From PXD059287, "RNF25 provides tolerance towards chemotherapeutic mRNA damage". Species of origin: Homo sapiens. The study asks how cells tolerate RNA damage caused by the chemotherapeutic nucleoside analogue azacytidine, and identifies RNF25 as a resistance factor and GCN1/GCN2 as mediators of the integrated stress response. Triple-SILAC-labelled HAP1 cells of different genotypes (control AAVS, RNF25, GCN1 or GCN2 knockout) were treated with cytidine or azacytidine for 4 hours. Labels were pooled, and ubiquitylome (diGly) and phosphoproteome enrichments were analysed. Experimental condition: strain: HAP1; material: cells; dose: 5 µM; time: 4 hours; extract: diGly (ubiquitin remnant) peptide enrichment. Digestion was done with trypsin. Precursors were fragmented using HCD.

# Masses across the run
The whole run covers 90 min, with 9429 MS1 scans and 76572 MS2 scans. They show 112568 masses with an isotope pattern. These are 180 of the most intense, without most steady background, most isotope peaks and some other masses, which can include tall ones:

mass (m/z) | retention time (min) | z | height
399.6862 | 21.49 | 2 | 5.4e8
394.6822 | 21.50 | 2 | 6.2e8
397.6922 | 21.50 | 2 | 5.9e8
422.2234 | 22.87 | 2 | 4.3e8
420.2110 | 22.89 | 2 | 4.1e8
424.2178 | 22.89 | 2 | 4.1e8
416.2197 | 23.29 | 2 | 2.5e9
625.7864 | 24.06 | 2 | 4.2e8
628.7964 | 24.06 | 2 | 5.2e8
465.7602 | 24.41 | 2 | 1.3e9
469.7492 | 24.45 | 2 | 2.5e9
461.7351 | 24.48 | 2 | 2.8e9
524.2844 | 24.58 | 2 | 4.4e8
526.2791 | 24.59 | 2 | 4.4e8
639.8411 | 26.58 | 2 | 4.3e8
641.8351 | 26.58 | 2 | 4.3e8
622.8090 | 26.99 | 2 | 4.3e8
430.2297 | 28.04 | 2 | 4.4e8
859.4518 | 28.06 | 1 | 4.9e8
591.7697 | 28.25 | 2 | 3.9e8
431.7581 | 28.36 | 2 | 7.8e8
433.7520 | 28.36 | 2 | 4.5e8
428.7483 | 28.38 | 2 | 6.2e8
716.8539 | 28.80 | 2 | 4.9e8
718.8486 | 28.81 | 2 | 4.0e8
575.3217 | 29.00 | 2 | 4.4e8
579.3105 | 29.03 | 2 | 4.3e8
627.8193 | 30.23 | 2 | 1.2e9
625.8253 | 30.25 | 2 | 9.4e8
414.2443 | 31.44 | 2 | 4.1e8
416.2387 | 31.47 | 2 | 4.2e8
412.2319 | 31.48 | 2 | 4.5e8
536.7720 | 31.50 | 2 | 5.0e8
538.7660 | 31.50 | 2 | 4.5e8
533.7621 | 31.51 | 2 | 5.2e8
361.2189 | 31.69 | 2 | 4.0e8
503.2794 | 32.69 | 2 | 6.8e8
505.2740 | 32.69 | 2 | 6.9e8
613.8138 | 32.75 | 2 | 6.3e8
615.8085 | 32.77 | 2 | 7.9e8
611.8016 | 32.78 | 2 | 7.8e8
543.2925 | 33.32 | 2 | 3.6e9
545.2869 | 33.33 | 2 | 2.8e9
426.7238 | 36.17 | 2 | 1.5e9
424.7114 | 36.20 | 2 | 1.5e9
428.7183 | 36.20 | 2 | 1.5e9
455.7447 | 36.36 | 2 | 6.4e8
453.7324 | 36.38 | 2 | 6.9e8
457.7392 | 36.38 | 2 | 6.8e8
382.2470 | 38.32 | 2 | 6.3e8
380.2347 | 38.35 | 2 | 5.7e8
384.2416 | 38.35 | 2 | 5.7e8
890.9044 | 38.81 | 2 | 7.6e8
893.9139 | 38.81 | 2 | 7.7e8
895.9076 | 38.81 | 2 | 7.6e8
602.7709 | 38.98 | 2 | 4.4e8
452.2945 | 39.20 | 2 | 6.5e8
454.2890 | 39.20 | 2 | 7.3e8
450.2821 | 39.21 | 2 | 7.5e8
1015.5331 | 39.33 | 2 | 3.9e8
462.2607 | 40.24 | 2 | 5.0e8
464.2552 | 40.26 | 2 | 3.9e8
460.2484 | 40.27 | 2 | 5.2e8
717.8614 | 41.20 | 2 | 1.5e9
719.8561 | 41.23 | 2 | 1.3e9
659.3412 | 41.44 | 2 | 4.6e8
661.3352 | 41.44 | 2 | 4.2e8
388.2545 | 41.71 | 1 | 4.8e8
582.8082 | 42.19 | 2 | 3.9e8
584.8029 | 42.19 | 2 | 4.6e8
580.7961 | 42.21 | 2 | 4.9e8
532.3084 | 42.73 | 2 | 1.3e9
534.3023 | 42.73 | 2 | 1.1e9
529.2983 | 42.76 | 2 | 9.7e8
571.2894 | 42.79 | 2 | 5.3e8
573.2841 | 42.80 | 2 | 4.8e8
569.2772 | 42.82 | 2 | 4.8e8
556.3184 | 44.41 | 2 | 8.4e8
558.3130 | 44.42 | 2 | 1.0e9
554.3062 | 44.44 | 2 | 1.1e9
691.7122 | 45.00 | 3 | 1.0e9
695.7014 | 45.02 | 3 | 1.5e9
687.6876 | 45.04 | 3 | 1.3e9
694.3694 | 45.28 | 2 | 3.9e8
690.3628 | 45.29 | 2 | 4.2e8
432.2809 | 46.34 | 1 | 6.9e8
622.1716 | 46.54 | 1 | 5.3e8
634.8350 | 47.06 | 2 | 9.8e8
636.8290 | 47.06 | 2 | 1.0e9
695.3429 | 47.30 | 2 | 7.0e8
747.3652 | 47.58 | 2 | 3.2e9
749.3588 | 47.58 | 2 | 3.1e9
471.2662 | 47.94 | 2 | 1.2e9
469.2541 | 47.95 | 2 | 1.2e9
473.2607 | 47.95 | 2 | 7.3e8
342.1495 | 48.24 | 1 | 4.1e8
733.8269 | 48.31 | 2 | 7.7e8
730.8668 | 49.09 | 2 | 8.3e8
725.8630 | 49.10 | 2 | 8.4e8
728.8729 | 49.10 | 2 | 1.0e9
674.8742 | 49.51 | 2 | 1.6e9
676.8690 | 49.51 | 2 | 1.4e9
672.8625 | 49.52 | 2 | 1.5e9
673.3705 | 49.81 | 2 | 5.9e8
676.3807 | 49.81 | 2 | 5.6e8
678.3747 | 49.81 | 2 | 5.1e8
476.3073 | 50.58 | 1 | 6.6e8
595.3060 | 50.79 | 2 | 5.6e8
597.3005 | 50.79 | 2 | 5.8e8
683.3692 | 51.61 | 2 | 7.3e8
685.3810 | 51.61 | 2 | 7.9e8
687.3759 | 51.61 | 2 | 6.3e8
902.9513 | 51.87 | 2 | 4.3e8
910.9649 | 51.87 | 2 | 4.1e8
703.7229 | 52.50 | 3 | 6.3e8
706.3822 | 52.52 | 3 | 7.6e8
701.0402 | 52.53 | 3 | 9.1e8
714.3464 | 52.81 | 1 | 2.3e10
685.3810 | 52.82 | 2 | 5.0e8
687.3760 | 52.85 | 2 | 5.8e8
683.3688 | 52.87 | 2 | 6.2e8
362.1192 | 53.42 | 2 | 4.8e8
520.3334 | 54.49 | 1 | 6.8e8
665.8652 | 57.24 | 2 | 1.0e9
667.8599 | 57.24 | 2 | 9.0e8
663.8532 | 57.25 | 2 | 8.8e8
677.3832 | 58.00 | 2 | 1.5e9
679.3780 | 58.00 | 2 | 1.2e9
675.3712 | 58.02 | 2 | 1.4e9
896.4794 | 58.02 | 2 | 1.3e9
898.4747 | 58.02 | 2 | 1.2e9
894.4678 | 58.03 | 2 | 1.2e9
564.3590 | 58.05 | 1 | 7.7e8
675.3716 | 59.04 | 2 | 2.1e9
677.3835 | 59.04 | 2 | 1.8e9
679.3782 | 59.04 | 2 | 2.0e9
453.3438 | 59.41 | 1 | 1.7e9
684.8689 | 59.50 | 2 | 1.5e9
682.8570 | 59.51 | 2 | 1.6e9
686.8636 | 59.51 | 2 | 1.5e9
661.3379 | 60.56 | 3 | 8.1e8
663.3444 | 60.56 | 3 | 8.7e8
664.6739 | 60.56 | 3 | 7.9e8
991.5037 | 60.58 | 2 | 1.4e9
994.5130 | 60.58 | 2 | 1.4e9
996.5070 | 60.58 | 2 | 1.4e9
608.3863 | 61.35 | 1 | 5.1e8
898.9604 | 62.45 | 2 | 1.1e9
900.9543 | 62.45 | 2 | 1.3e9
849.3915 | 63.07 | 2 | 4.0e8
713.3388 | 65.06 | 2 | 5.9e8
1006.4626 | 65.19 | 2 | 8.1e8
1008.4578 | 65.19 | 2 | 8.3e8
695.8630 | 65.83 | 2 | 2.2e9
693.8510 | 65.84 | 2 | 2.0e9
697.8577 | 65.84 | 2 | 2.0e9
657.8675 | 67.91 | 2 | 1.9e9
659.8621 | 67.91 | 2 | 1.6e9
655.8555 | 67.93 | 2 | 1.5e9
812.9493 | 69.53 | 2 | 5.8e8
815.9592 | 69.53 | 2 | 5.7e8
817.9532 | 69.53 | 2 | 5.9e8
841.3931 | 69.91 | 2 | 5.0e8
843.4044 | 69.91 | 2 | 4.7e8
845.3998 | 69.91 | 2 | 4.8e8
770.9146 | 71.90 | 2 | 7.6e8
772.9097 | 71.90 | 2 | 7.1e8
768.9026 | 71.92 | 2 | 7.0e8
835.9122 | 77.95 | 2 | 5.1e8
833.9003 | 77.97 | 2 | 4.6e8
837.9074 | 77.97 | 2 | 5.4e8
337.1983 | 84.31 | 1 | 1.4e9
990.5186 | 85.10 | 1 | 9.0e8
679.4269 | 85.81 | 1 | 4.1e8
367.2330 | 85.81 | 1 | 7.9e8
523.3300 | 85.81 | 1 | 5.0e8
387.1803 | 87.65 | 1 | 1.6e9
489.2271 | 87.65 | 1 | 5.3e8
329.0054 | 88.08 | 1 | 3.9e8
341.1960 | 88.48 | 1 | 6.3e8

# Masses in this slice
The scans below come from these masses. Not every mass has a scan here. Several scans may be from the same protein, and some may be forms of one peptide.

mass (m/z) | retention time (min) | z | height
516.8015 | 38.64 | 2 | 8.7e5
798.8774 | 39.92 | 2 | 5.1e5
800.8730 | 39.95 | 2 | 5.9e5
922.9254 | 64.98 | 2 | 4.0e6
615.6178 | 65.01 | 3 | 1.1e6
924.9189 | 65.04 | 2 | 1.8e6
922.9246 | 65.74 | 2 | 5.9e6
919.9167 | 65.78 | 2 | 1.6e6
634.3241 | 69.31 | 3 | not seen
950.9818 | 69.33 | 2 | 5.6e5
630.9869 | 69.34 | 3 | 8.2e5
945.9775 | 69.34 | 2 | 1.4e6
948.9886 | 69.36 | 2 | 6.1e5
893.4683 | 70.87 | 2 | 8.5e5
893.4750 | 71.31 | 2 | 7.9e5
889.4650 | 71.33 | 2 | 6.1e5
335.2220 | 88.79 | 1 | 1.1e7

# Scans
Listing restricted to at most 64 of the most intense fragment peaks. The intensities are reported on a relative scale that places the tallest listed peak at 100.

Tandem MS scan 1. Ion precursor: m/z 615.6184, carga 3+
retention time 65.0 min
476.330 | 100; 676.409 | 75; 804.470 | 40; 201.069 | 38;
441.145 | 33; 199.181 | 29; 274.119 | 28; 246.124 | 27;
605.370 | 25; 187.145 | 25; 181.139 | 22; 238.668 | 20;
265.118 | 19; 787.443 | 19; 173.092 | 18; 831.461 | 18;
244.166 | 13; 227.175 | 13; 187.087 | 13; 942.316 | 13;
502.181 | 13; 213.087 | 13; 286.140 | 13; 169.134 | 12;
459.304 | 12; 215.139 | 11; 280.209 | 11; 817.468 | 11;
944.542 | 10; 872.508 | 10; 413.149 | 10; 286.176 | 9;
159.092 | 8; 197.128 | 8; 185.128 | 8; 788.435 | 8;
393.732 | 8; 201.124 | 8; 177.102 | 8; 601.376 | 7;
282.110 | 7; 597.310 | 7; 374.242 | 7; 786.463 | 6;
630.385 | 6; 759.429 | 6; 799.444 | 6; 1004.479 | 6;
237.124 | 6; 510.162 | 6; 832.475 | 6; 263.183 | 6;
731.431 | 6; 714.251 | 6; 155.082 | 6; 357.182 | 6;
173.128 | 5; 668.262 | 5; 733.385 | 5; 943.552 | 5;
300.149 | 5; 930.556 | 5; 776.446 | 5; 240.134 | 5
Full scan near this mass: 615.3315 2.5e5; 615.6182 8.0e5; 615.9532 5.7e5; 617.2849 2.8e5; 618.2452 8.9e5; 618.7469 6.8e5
Candidates:
1. SWC[+125.0477]PDC[+125.0477]VQAEPVVR[+6.0201] (high, 90%)
Ion assignments:
181.139 y1 +R[+6.0201]
280.209 y2 +V
476.330 y4 +PV
238.668 y4++
605.370 y5 +E
676.409 y6 +A
804.470 y7 +Q
274.119 b2 +SW
502.181 b3 +C[+125.0477]
714.251 b5 +PD
942.316 b6 +C[+125.0477]
263.183 y2-NH3
459.304 y4-NH3
786.463 y7-H2O
787.443 y7-NH3
393.732 y7-H2O++
246.124 a2
169.134 internal PV-CO
197.128 internal PV
213.087 internal PD
441.145 internal C[+125.0477]PD
159.092 immonium W

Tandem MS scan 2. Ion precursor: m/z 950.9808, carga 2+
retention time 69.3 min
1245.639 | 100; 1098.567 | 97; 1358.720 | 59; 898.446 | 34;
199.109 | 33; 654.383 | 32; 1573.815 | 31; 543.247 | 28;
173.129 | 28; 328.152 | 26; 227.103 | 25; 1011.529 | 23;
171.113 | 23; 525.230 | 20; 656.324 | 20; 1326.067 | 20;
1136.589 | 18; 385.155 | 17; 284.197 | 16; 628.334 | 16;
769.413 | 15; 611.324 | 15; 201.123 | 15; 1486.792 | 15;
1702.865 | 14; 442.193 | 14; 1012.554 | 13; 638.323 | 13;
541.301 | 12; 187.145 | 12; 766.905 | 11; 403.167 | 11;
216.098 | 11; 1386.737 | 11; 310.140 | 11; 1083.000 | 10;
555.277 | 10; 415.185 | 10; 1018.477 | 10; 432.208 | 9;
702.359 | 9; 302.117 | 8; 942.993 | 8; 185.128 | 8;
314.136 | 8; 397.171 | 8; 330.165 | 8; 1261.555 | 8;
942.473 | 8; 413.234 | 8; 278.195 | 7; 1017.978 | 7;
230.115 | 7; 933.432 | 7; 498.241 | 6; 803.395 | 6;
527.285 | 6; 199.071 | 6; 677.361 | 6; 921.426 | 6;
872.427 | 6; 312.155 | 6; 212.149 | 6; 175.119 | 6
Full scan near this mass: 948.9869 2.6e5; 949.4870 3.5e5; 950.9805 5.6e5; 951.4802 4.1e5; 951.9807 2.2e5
Candidates:
1. TPESQLFSIEDIQEVR(+10) (very high, 99%)
Ion assignments:
185.128 y1 +R(+10)
284.197 y2 +V
413.234 y3 +E
541.301 y4 +Q
654.383 y5 +I
769.413 y6 +D
898.446 y7 +E
1011.529 y8 +I
1098.567 y9 +S
1245.639 y10 +F
1358.720 y11 +L
1486.792 y12 +Q
1573.815 y13 +S
1702.865 y14 +E
199.109 b2 +TP
328.152 b3 +E
415.185 b4 +S
543.247 b5 +Q
656.324 b6 +L
803.395 b7 +F
310.140 b3-H2O
397.171 b4-H2O
525.230 b5-H2O
638.323 b6-H2O
872.427 b8-H2O
171.113 a2
628.334 a6
942.473 p-NH3++
173.129 internal SI-CO
201.123 internal SI
216.098 internal SQ
227.103 internal PE
312.155 internal SIE-H2O
314.136 internal PES
330.165 internal SIE
442.193 internal PESQ
555.277 internal PESQL

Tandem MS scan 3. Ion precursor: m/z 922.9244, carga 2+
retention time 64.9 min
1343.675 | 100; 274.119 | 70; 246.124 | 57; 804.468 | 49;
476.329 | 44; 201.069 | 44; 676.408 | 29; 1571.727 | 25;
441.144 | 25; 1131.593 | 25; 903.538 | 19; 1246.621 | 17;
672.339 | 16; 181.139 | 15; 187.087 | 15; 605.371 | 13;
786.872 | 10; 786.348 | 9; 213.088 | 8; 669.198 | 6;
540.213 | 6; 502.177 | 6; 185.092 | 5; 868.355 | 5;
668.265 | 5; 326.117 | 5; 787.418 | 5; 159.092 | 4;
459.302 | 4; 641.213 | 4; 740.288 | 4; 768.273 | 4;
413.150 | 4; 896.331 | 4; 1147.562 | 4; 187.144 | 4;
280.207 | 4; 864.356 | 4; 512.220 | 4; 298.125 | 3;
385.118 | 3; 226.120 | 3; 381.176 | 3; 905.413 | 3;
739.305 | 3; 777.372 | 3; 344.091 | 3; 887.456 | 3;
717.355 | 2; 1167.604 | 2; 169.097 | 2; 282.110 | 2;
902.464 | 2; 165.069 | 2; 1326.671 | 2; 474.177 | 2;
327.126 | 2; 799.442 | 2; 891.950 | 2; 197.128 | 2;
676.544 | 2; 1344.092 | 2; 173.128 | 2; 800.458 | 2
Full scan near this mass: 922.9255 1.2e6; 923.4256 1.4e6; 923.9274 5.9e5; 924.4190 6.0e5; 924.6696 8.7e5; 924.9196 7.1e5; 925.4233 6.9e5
Same neutral mass as scan 1, at another charge and at about the same time. Shared peaks include that scan's b2, b3, y1, y2, y4, y5, y6 and y7.
Candidates:
1. SWC[+125.0477]PDC[+125.0477]VQAEPVVR[+6.0201] (high, 90%)
Ion assignments:
181.139 y1 +R[+6.0201]
280.207 y2 +V
476.329 y4 +PV
605.371 y5 +E
676.408 y6 +A
804.468 y7 +Q
903.538 y8 +V
1131.593 y9 +C[+125.0477]
1246.621 y10 +D
1343.675 y11 +P
672.339 y11++
1571.727 y12 +C[+125.0477]
274.119 b2 +SW
502.177 b3 +C[+125.0477]
459.302 y4-NH3
246.124 a2
474.177 a3
185.092 internal PD-CO
197.128 internal PV
213.088 internal PD
326.117 internal C[+125.0477]P
344.091 internal DC[+125.0477]
441.144 internal C[+125.0477]PD
540.213 internal PDC[+125.0477]V
669.198 internal C[+125.0477]PDC[+125.0477]
739.305 internal PDC[+125.0477]VQA
159.092 immonium W

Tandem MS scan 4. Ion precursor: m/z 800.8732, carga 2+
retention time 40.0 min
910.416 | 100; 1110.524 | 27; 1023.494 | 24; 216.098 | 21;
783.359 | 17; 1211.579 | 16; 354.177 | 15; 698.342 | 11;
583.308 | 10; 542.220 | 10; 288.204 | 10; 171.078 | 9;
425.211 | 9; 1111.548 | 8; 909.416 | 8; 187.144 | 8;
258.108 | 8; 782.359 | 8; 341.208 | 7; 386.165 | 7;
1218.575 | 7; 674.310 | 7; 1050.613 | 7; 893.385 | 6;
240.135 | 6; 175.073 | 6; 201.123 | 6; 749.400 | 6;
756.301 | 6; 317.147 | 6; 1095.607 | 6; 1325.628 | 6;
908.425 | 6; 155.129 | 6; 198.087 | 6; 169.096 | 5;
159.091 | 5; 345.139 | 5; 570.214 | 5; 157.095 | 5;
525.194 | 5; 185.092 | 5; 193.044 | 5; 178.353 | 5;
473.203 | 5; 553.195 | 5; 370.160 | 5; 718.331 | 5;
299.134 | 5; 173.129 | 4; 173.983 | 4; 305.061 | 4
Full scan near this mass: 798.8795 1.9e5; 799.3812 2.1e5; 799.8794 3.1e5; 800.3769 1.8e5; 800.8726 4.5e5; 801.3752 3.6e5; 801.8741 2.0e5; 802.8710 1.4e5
Candidates:
1. SSTNTSLPDDNGAWK(+8) (very high, 99%)
Ion assignments:
155.129 y1 +K(+8)
341.208 y2 +W
583.308 y5 +NGA
698.342 y6 +D
910.416 y8 +PD
1023.494 y9 +L
1110.524 y10 +S
1211.579 y11 +T
1325.628 y12 +N
175.073 b2 +SS
893.385 y8-NH3
258.108 b3-H2O
473.203 b5-H2O
674.310 b7-NH3
173.129 internal SL-CO
198.087 internal TN-H2O
201.123 internal SL
216.098 internal TN
299.134 internal TNT-H2O
317.147 internal TNT
570.214 internal PDDNGA
159.091 immonium W

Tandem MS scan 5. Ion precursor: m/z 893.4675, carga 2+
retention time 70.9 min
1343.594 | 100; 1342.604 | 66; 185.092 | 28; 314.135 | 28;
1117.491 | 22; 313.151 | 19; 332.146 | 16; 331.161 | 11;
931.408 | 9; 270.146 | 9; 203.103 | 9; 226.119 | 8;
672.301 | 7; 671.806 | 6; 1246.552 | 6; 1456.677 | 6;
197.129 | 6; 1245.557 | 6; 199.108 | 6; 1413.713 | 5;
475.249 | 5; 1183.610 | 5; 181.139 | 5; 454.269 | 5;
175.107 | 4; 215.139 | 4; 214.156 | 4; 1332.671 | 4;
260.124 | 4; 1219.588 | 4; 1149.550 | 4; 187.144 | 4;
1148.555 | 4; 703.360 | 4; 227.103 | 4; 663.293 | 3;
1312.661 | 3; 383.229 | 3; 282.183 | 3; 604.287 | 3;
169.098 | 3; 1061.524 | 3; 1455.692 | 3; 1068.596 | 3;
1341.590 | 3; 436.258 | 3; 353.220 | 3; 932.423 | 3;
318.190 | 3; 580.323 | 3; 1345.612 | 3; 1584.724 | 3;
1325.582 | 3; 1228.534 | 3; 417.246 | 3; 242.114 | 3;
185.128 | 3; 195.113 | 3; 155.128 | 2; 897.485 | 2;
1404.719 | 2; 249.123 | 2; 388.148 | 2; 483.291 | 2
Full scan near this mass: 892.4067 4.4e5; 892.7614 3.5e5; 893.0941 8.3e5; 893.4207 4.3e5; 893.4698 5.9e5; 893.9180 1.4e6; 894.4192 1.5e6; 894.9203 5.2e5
Candidates:
1. TPALALASGPC[+125.0477]VYVYK[+8.0142] (high, 90%)
Ion assignments:
155.128 y1 +K[+8.0142]
318.190 y2 +Y
580.323 y4 +YV
1061.524 y8
1148.555 y9 +S
1219.588 y10 +A
1332.671 y11 +L
199.108 b2 +TP
270.146 b3 +A
383.229 b4 +L
454.269 b5 +A
436.258 b5-H2O
1149.550 y9 iso1

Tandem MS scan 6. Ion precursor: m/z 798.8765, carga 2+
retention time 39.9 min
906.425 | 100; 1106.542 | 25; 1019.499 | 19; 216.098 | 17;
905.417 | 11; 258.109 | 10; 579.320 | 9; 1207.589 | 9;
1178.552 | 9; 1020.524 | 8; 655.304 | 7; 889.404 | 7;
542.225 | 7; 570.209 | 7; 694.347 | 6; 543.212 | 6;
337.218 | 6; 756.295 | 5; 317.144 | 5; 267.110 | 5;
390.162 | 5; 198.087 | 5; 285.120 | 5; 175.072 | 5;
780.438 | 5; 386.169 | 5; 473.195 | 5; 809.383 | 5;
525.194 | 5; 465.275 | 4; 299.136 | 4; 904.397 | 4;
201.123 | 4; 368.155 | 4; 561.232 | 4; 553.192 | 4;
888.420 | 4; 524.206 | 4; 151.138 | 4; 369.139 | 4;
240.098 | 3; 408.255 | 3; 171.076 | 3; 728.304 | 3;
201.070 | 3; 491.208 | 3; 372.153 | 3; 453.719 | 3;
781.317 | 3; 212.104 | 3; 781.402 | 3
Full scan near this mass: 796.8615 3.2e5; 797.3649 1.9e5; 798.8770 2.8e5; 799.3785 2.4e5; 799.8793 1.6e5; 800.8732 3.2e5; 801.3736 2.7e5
Compared with scan 4, this peptide measures about 3.99 Da lighter. The peaks in common include scan 4's b2. Shifted by that mass: that scan's y1 to 151.138, y2 to 337.218, y5 to 579.320, y6 to 694.347, y8 to 906.425.
Candidates:
1. SSTNTSLPDDNGAWK(+4) (very high, 99%)
Ion assignments:
151.138 y1 +K(+4)
337.218 y2 +W
408.255 y3 +A
465.275 y4 +G
579.320 y5 +N
694.347 y6 +D
906.425 y8 +PD
453.719 y8++
1106.542 y10 +SL
1207.589 y11 +T
175.072 b2 +SS
390.162 b4 +TN
491.208 b5 +T
888.420 y8-H2O
889.404 y8-NH3
258.109 b3-H2O
372.153 b4-H2O
473.195 b5-H2O
198.087 internal TN-H2O
201.123 internal SL
216.098 internal TN
299.136 internal TNT-H2O
317.144 internal TNT

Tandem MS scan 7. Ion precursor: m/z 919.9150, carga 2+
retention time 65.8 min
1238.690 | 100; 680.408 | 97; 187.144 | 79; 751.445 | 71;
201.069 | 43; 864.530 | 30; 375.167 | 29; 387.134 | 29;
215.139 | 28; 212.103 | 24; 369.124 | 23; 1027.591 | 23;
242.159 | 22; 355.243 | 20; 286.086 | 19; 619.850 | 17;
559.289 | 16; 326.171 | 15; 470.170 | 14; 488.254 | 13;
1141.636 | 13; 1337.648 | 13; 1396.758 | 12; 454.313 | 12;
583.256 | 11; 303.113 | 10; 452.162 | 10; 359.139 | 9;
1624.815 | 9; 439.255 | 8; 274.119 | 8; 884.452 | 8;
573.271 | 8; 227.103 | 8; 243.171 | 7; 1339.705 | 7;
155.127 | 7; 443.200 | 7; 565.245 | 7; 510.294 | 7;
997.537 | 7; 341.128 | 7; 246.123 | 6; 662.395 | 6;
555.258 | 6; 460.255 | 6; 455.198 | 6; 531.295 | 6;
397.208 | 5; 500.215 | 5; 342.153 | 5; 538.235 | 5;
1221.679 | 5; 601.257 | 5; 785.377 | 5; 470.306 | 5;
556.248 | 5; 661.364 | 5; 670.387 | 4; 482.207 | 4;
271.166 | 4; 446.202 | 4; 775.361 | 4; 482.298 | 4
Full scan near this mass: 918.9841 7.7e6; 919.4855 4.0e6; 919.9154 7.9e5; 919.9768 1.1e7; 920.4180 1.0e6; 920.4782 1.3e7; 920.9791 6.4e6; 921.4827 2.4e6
Compared with scan 1, the neutral mass is about 6.02 Da lighter. Shared peaks include scan 1's b2. Shifted by that mass: scan 1's y4 to 470.306, y6 to 670.387.
Candidates:
1. SWC[+125.0477]PDC[+125.0477]VQAEPVVR (high, 90%)
Ion assignments:
470.306 y4
670.387 y6 +AE
1337.648 y11
274.119 b2 +SW
355.243 y3-H2O
246.123 a2

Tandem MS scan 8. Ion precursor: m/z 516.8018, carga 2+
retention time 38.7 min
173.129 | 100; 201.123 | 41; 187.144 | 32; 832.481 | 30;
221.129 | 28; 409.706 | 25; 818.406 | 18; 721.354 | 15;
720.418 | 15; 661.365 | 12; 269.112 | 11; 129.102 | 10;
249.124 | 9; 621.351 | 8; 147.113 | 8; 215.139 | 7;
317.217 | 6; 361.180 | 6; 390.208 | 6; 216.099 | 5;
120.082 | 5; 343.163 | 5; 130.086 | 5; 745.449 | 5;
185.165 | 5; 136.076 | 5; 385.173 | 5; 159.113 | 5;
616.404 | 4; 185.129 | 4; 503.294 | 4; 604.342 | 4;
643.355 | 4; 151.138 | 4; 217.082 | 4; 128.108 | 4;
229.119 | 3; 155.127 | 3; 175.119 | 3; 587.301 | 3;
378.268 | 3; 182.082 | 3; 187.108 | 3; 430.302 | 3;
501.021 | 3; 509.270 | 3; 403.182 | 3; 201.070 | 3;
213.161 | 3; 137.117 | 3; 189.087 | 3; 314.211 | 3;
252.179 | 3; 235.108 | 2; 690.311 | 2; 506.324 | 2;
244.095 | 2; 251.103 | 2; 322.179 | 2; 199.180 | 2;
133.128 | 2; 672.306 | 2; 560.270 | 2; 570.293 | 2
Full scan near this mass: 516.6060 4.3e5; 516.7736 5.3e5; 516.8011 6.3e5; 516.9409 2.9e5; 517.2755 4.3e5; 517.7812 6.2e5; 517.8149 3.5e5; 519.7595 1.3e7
Candidates:
1. TVSESVIAVK (high, 90%)
Ion assignments:
147.113 y1 +K
317.217 y3 +AV
430.302 y4 +I
616.404 y6 +SV
745.449 y7 +E
832.481 y8 +S
201.123 b2 +TV
129.102 y1-H2O
130.086 y1-NH3
173.129 a2
403.182 internal VSES

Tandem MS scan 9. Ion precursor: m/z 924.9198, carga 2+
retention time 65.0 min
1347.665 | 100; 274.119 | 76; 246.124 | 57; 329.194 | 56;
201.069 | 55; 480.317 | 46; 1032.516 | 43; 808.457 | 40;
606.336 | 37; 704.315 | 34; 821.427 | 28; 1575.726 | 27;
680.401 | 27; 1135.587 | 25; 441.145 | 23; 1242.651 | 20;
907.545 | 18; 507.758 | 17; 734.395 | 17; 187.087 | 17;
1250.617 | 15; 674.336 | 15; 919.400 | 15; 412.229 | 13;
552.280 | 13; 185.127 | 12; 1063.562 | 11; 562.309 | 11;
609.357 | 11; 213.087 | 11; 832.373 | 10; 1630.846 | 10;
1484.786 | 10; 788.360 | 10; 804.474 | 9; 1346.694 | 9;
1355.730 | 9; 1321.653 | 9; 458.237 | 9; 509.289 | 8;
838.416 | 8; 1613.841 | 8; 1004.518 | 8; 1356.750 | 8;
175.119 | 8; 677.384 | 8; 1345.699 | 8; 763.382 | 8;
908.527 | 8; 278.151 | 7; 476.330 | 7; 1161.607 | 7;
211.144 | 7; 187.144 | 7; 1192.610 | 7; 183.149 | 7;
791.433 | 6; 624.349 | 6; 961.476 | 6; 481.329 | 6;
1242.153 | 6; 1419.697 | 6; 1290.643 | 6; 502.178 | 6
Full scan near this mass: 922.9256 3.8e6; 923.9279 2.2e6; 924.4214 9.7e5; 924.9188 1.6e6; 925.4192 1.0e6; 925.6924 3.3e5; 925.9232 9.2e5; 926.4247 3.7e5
Compared with scan 7, the neutral mass is about 10.01 Da heavier. Shared peaks include that scan's b2. Shifted by that mass: scan 7's y4 to 480.317, y6 to 680.401, y11 to 1347.665.
Candidates:
1. SWC[+125.0477]PDC[+125.0477]VQAEPVVR[+10.0083] (high, 90%)
Ion assignments:
185.127 y1 +R[+10.0083]
480.317 y4 +PVV
609.357 y5 +E
680.401 y6 +A
808.457 y7 +Q
1135.587 y9 +C[+125.0477]V
1250.617 y10 +D
1347.665 y11 +P
674.336 y11++
1575.726 y12 +C[+125.0477]
788.360 y12++
274.119 b2 +SW
502.178 b3 +C[+125.0477]
791.433 y7-NH3
246.124 a2
213.087 internal PD
441.145 internal C[+125.0477]PD

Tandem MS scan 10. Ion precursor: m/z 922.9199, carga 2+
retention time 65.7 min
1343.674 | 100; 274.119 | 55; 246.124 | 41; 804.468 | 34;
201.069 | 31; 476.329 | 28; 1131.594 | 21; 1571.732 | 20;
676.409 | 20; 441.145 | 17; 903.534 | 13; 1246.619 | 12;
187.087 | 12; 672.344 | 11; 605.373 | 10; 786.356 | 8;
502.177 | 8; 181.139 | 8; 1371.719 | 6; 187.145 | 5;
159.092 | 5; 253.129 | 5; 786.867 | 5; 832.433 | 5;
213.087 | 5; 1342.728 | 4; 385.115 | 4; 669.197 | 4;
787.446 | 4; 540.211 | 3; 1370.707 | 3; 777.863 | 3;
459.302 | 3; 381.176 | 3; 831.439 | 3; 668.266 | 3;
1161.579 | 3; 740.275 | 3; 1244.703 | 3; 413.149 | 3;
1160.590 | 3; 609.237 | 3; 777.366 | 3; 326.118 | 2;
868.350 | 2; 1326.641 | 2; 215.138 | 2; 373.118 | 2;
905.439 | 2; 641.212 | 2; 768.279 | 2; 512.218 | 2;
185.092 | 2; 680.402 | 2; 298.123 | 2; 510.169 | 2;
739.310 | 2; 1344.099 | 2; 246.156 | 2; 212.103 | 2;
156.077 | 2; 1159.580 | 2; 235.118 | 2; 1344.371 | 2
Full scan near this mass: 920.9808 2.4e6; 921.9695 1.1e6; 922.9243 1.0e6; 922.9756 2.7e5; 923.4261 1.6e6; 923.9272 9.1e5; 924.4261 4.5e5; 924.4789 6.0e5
The same neutral mass as scan 1, at another charge. The peaks in common include scan 1's b2, b3, y1, y4, y5, y6 and y7.
Candidates:
1. SWC[+125.0477]PDC[+125.0477]VQAEPVVR[+6.0201] (high, 90%)
Ion assignments:
181.139 y1 +R[+6.0201]
476.329 y4 +PVV
605.373 y5 +E
676.409 y6 +A
804.468 y7 +Q
903.534 y8 +V
1131.594 y9 +C[+125.0477]
1246.619 y10 +D
1343.674 y11 +P
672.344 y11++
1571.732 y12 +C[+125.0477]
274.119 b2 +SW
502.177 b3 +C[+125.0477]
459.302 y4-NH3
787.446 y7-NH3
1326.641 y11-NH3
777.366 y12-H2O++
777.863 y12-NH3++
246.124 a2
185.092 internal PD-CO
213.087 internal PD
298.123 internal C[+125.0477]P-CO
326.118 internal C[+125.0477]P
441.145 internal C[+125.0477]PD
540.211 internal PDC[+125.0477]V
669.197 internal C[+125.0477]PDC[+125.0477]
739.310 internal PDC[+125.0477]VQA
159.092 immonium W

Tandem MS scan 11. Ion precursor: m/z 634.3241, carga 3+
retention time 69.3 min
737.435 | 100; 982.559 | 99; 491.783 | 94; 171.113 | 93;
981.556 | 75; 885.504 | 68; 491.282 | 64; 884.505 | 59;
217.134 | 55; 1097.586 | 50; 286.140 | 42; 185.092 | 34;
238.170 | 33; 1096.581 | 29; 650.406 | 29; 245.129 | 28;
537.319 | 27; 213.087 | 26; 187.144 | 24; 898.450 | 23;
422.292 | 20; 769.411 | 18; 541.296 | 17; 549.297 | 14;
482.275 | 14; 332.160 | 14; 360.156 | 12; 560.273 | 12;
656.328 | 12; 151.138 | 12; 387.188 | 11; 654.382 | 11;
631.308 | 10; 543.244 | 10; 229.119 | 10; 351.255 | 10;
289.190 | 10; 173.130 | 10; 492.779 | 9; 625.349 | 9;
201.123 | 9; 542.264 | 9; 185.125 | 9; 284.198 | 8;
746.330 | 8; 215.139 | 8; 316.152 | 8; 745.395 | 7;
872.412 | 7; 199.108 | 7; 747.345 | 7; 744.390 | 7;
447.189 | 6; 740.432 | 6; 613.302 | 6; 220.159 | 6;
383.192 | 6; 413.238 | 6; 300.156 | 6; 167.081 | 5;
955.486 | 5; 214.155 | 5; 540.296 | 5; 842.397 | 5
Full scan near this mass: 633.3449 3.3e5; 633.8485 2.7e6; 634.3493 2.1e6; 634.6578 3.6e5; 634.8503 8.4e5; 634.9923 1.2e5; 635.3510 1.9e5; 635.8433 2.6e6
Same neutral mass as scan 2, in a different charge state and at about the same time. The peaks in common include that scan's b6, y1, y2, y3, y4, y5, y6 and y7.
Candidates:
1. TPESQLFSIEDIQEVR(+10) (very high, 99%)
Ion assignments:
185.125 y1 +R(+10)
284.198 y2 +V
413.238 y3 +E
541.296 y4 +Q
654.382 y5 +I
769.411 y6 +D
898.450 y7 +E
199.108 b2 +TP
543.244 b5 +ESQ
656.328 b6 +L
872.412 b8-H2O
171.113 a2
300.156 a3

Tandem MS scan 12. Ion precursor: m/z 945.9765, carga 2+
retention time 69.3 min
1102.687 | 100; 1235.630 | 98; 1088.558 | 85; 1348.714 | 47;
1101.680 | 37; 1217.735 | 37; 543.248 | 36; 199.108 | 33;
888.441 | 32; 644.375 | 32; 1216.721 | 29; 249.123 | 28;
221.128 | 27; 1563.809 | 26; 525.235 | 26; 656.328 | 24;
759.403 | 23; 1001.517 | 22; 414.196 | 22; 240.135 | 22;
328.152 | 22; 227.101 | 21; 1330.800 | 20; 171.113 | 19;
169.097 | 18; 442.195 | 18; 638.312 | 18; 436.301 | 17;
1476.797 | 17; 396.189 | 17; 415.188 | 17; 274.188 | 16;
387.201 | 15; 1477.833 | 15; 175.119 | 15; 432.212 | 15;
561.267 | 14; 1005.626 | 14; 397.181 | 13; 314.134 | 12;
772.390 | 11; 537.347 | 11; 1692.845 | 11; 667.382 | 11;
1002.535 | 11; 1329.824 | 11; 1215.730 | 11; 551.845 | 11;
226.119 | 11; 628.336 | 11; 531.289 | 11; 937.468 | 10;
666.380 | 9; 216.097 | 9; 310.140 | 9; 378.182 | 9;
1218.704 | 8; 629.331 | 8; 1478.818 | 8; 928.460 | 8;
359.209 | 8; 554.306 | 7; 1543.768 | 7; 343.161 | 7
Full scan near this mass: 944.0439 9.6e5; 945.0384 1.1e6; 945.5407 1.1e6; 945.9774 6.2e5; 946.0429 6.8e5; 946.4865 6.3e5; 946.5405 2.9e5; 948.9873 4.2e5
Compared with scan 2, this peptide measures about 10.01 Da lighter. Shared peaks include scan 2's b2, b3, b4, b5 and b6. Moved by the same mass: scan 2's y1 to 175.119, y2 to 274.188, y4 to 531.289, y5 to 644.375, y6 to 759.403.
Candidates:
1. TPESQLFSIEDIQEVR (very high, 99%)
Ion assignments:
175.119 y1 +R
274.188 y2 +V
531.289 y4 +QE
644.375 y5 +I
759.403 y6 +D
888.441 y7 +E
1001.517 y8 +I
1088.558 y9 +S
1235.630 y10 +F
1348.714 y11 +L
1563.809 y13 +SQ
1692.845 y14 +E
199.108 b2 +TP
328.152 b3 +E
415.188 b4 +S
543.248 b5 +Q
656.328 b6 +L
310.140 b3-H2O
525.235 b5-H2O
638.312 b6-H2O
171.113 a2
628.336 a6
937.468 p-NH3++
216.097 internal SQ
227.101 internal PE
314.134 internal PES
442.195 internal PESQ

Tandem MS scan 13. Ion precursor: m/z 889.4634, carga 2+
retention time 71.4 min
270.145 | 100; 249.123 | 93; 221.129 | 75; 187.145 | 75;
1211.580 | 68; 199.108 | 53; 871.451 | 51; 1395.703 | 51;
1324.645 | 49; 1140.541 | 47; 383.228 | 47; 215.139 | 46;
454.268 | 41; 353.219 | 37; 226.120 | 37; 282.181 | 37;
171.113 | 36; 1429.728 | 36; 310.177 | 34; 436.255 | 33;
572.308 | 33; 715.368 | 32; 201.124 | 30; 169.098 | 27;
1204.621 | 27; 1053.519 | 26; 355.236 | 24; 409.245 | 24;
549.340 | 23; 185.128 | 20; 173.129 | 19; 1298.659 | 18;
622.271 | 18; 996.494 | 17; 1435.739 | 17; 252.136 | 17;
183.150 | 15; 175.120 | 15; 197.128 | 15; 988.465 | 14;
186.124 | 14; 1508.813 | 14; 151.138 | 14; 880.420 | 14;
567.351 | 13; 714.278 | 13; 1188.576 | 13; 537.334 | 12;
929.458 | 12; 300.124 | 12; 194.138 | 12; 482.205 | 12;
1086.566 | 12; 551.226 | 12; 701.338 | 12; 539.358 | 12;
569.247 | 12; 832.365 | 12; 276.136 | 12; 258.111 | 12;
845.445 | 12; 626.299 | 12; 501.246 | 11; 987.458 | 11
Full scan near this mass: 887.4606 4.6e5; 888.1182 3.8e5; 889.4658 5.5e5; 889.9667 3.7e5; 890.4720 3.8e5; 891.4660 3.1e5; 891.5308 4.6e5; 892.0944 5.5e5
Compared with scan 5, this peptide measures about 8.01 Da lighter. The peaks in common include that scan's b2, b3, b4 and b5. Moved by the same mass: that scan's y2 to 310.177, y4 to 572.308, y9 to 1140.541, y10 to 1211.580.
Candidates:
1. TPALALASGPC[+125.0477]VYVYK (high, 90%)
Ion assignments:
310.177 y2 +YK
409.245 y3 +V
572.308 y4 +Y
996.494 y7 +PC[+125.0477]V
1140.541 y9 +SG
1211.580 y10 +A
1395.703 y12 +AL
199.108 b2 +TP
270.145 b3 +A
383.228 b4 +L
454.268 b5 +A
567.351 b6 +L
252.136 b3-H2O
436.255 b5-H2O
549.340 b6-H2O
171.113 a2
355.236 a4
539.358 a6
169.098 internal PA
185.128 internal AL
282.181 internal PAL
353.219 internal PALA
482.205 internal GPC[+125.0477]V

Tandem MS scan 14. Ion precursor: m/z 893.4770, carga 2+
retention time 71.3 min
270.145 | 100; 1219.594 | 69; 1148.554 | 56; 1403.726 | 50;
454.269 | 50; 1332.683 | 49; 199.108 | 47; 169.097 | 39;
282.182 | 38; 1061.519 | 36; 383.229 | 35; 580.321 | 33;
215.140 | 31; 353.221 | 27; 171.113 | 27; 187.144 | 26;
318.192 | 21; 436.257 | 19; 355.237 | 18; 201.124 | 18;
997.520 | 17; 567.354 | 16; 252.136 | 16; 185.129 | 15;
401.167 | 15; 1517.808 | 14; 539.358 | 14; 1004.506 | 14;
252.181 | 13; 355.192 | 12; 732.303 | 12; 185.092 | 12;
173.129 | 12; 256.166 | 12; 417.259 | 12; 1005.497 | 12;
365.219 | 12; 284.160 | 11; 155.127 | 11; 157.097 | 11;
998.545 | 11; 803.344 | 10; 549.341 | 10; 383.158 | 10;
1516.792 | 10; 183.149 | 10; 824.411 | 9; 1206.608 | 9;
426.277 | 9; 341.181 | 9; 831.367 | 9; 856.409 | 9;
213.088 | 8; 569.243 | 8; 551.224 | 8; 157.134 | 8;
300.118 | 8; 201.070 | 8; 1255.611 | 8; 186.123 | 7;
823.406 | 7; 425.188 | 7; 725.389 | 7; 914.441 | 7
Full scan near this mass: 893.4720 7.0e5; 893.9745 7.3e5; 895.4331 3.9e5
The same precursor as scan 5 and at about the same time. Recurring here: that scan's b5, y1, y2, y4, y8, y9, y10 and y11.
Candidates:
1. TPALALASGPC[+125.0477]VYVYK[+8.0142] (high, 90%)
Ion assignments:
155.127 y1 +K[+8.0142]
318.192 y2 +Y
417.259 y3 +V
580.321 y4 +Y
1004.506 y7 +PC[+125.0477]V
1061.519 y8 +G
1148.554 y9 +S
1219.594 y10 +A
1332.683 y11 +L
1403.726 y12 +A
1516.792 y13 +L
199.108 b2 +TP
270.145 b3 +A
383.229 b4 +L
454.269 b5 +A
567.354 b6 +L
1206.608 b12
252.136 b3-H2O
365.219 b4-H2O
436.257 b5-H2O
549.341 b6-H2O
171.113 a2
355.237 a4
539.358 a6
157.134 internal AL-CO
169.097 internal PA
185.129 internal AL
256.166 internal ALA
282.182 internal PAL
353.221 internal PALA
425.188 internal PC[+125.0477]V
1517.808 y13 iso1

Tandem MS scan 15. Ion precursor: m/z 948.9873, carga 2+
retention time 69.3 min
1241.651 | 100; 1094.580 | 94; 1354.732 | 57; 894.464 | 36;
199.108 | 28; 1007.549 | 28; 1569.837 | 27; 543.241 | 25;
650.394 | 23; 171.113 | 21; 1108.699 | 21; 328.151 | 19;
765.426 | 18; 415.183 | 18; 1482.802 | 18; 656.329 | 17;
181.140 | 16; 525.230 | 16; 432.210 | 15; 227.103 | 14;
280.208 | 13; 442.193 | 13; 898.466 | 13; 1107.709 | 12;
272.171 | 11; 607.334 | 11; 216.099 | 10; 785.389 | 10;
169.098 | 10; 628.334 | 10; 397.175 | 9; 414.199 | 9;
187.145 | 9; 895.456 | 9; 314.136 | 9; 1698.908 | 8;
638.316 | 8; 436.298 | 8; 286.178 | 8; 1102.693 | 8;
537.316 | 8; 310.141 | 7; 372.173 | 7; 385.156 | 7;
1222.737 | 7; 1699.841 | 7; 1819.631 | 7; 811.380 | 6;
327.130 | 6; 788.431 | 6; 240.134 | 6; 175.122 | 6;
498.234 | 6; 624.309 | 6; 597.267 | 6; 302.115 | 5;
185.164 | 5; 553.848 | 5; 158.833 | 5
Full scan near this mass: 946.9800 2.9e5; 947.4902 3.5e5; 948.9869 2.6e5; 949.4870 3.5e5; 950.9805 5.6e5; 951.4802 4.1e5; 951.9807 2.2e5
Compared with scan 12, the neutral mass is about 6.02 Da heavier. The peaks in common include that scan's b2, b3, b4, b5 and b6. Moved by the same mass: scan 12's y1 to 181.140, y2 to 280.208, y4 to 537.316, y5 to 650.394, y6 to 765.426.
Candidates:
1. TPESQLFSIEDIQEVR(+6) (very high, 99%)
Ion assignments:
181.140 y1 +R(+6)
280.208 y2 +V
537.316 y4 +QE
650.394 y5 +I
765.426 y6 +D
894.464 y7 +E
1007.549 y8 +I
1094.580 y9 +S
1241.651 y10 +F
1354.732 y11 +L
1482.802 y12 +Q
1569.837 y13 +S
898.466 y15++ +PE
199.108 b2 +TP
328.151 b3 +E
415.183 b4 +S
543.241 b5 +Q
656.329 b6 +L
310.141 b3-H2O
397.175 b4-H2O
525.230 b5-H2O
638.316 b6-H2O
785.389 b7-H2O
171.113 a2
628.334 a6
216.099 internal SQ
227.103 internal PE
314.136 internal PES
442.193 internal PESQ

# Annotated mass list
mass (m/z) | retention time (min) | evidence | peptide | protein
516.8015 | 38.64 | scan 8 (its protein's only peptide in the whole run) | TVSESVIAVK | ZC3H3 (rests on one peptide)
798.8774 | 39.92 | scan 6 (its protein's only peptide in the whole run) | SSTNTSLPDDNGAWK(+4) | NKTR (rests on one peptide)
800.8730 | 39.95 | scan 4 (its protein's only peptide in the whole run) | SSTNTSLPDDNGAWK(+8) | NKTR (rests on one peptide)
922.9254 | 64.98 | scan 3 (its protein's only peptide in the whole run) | SWC[+125.0477]PDC[+125.0477]VQAEPVVR[+6.0201] | TXNDC17 (rests on one peptide)
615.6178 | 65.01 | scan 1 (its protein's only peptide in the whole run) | SWC[+125.0477]PDC[+125.0477]VQAEPVVR[+6.0201] | TXNDC17 (rests on one peptide)
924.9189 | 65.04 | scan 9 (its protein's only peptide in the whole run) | SWC[+125.0477]PDC[+125.0477]VQAEPVVR[+10.0083] | TXNDC17 (rests on one peptide)
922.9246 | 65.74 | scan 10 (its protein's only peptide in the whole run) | SWC[+125.0477]PDC[+125.0477]VQAEPVVR[+6.0201] | TXNDC17 (rests on one peptide)
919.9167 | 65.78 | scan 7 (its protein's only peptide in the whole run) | SWC[+125.0477]PDC[+125.0477]VQAEPVVR | TXNDC17 (rests on one peptide)
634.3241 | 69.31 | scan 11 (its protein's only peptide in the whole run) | TPESQLFSIEDIQEVR(+10) | PLCD1 (rests on one peptide)
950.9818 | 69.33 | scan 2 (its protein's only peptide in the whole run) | TPESQLFSIEDIQEVR(+10) | PLCD1 (rests on one peptide)
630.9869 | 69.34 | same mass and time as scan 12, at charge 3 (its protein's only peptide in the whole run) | TPESQLFSIEDIQEVR | PLCD1 (rests on one peptide)
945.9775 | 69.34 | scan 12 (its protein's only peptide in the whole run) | TPESQLFSIEDIQEVR | PLCD1 (rests on one peptide)
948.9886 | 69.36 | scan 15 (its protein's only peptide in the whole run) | TPESQLFSIEDIQEVR(+6) | PLCD1 (rests on one peptide)
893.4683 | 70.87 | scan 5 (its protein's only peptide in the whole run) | TPALALASGPC[+125.0477]VYVYK[+8.0142] | BBS1 (rests on one peptide)
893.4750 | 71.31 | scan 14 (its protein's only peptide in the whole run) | TPALALASGPC[+125.0477]VYVYK[+8.0142] | BBS1 (rests on one peptide)
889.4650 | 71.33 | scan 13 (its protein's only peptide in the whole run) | TPALALASGPC[+125.0477]VYVYK | BBS1 (rests on one peptide)
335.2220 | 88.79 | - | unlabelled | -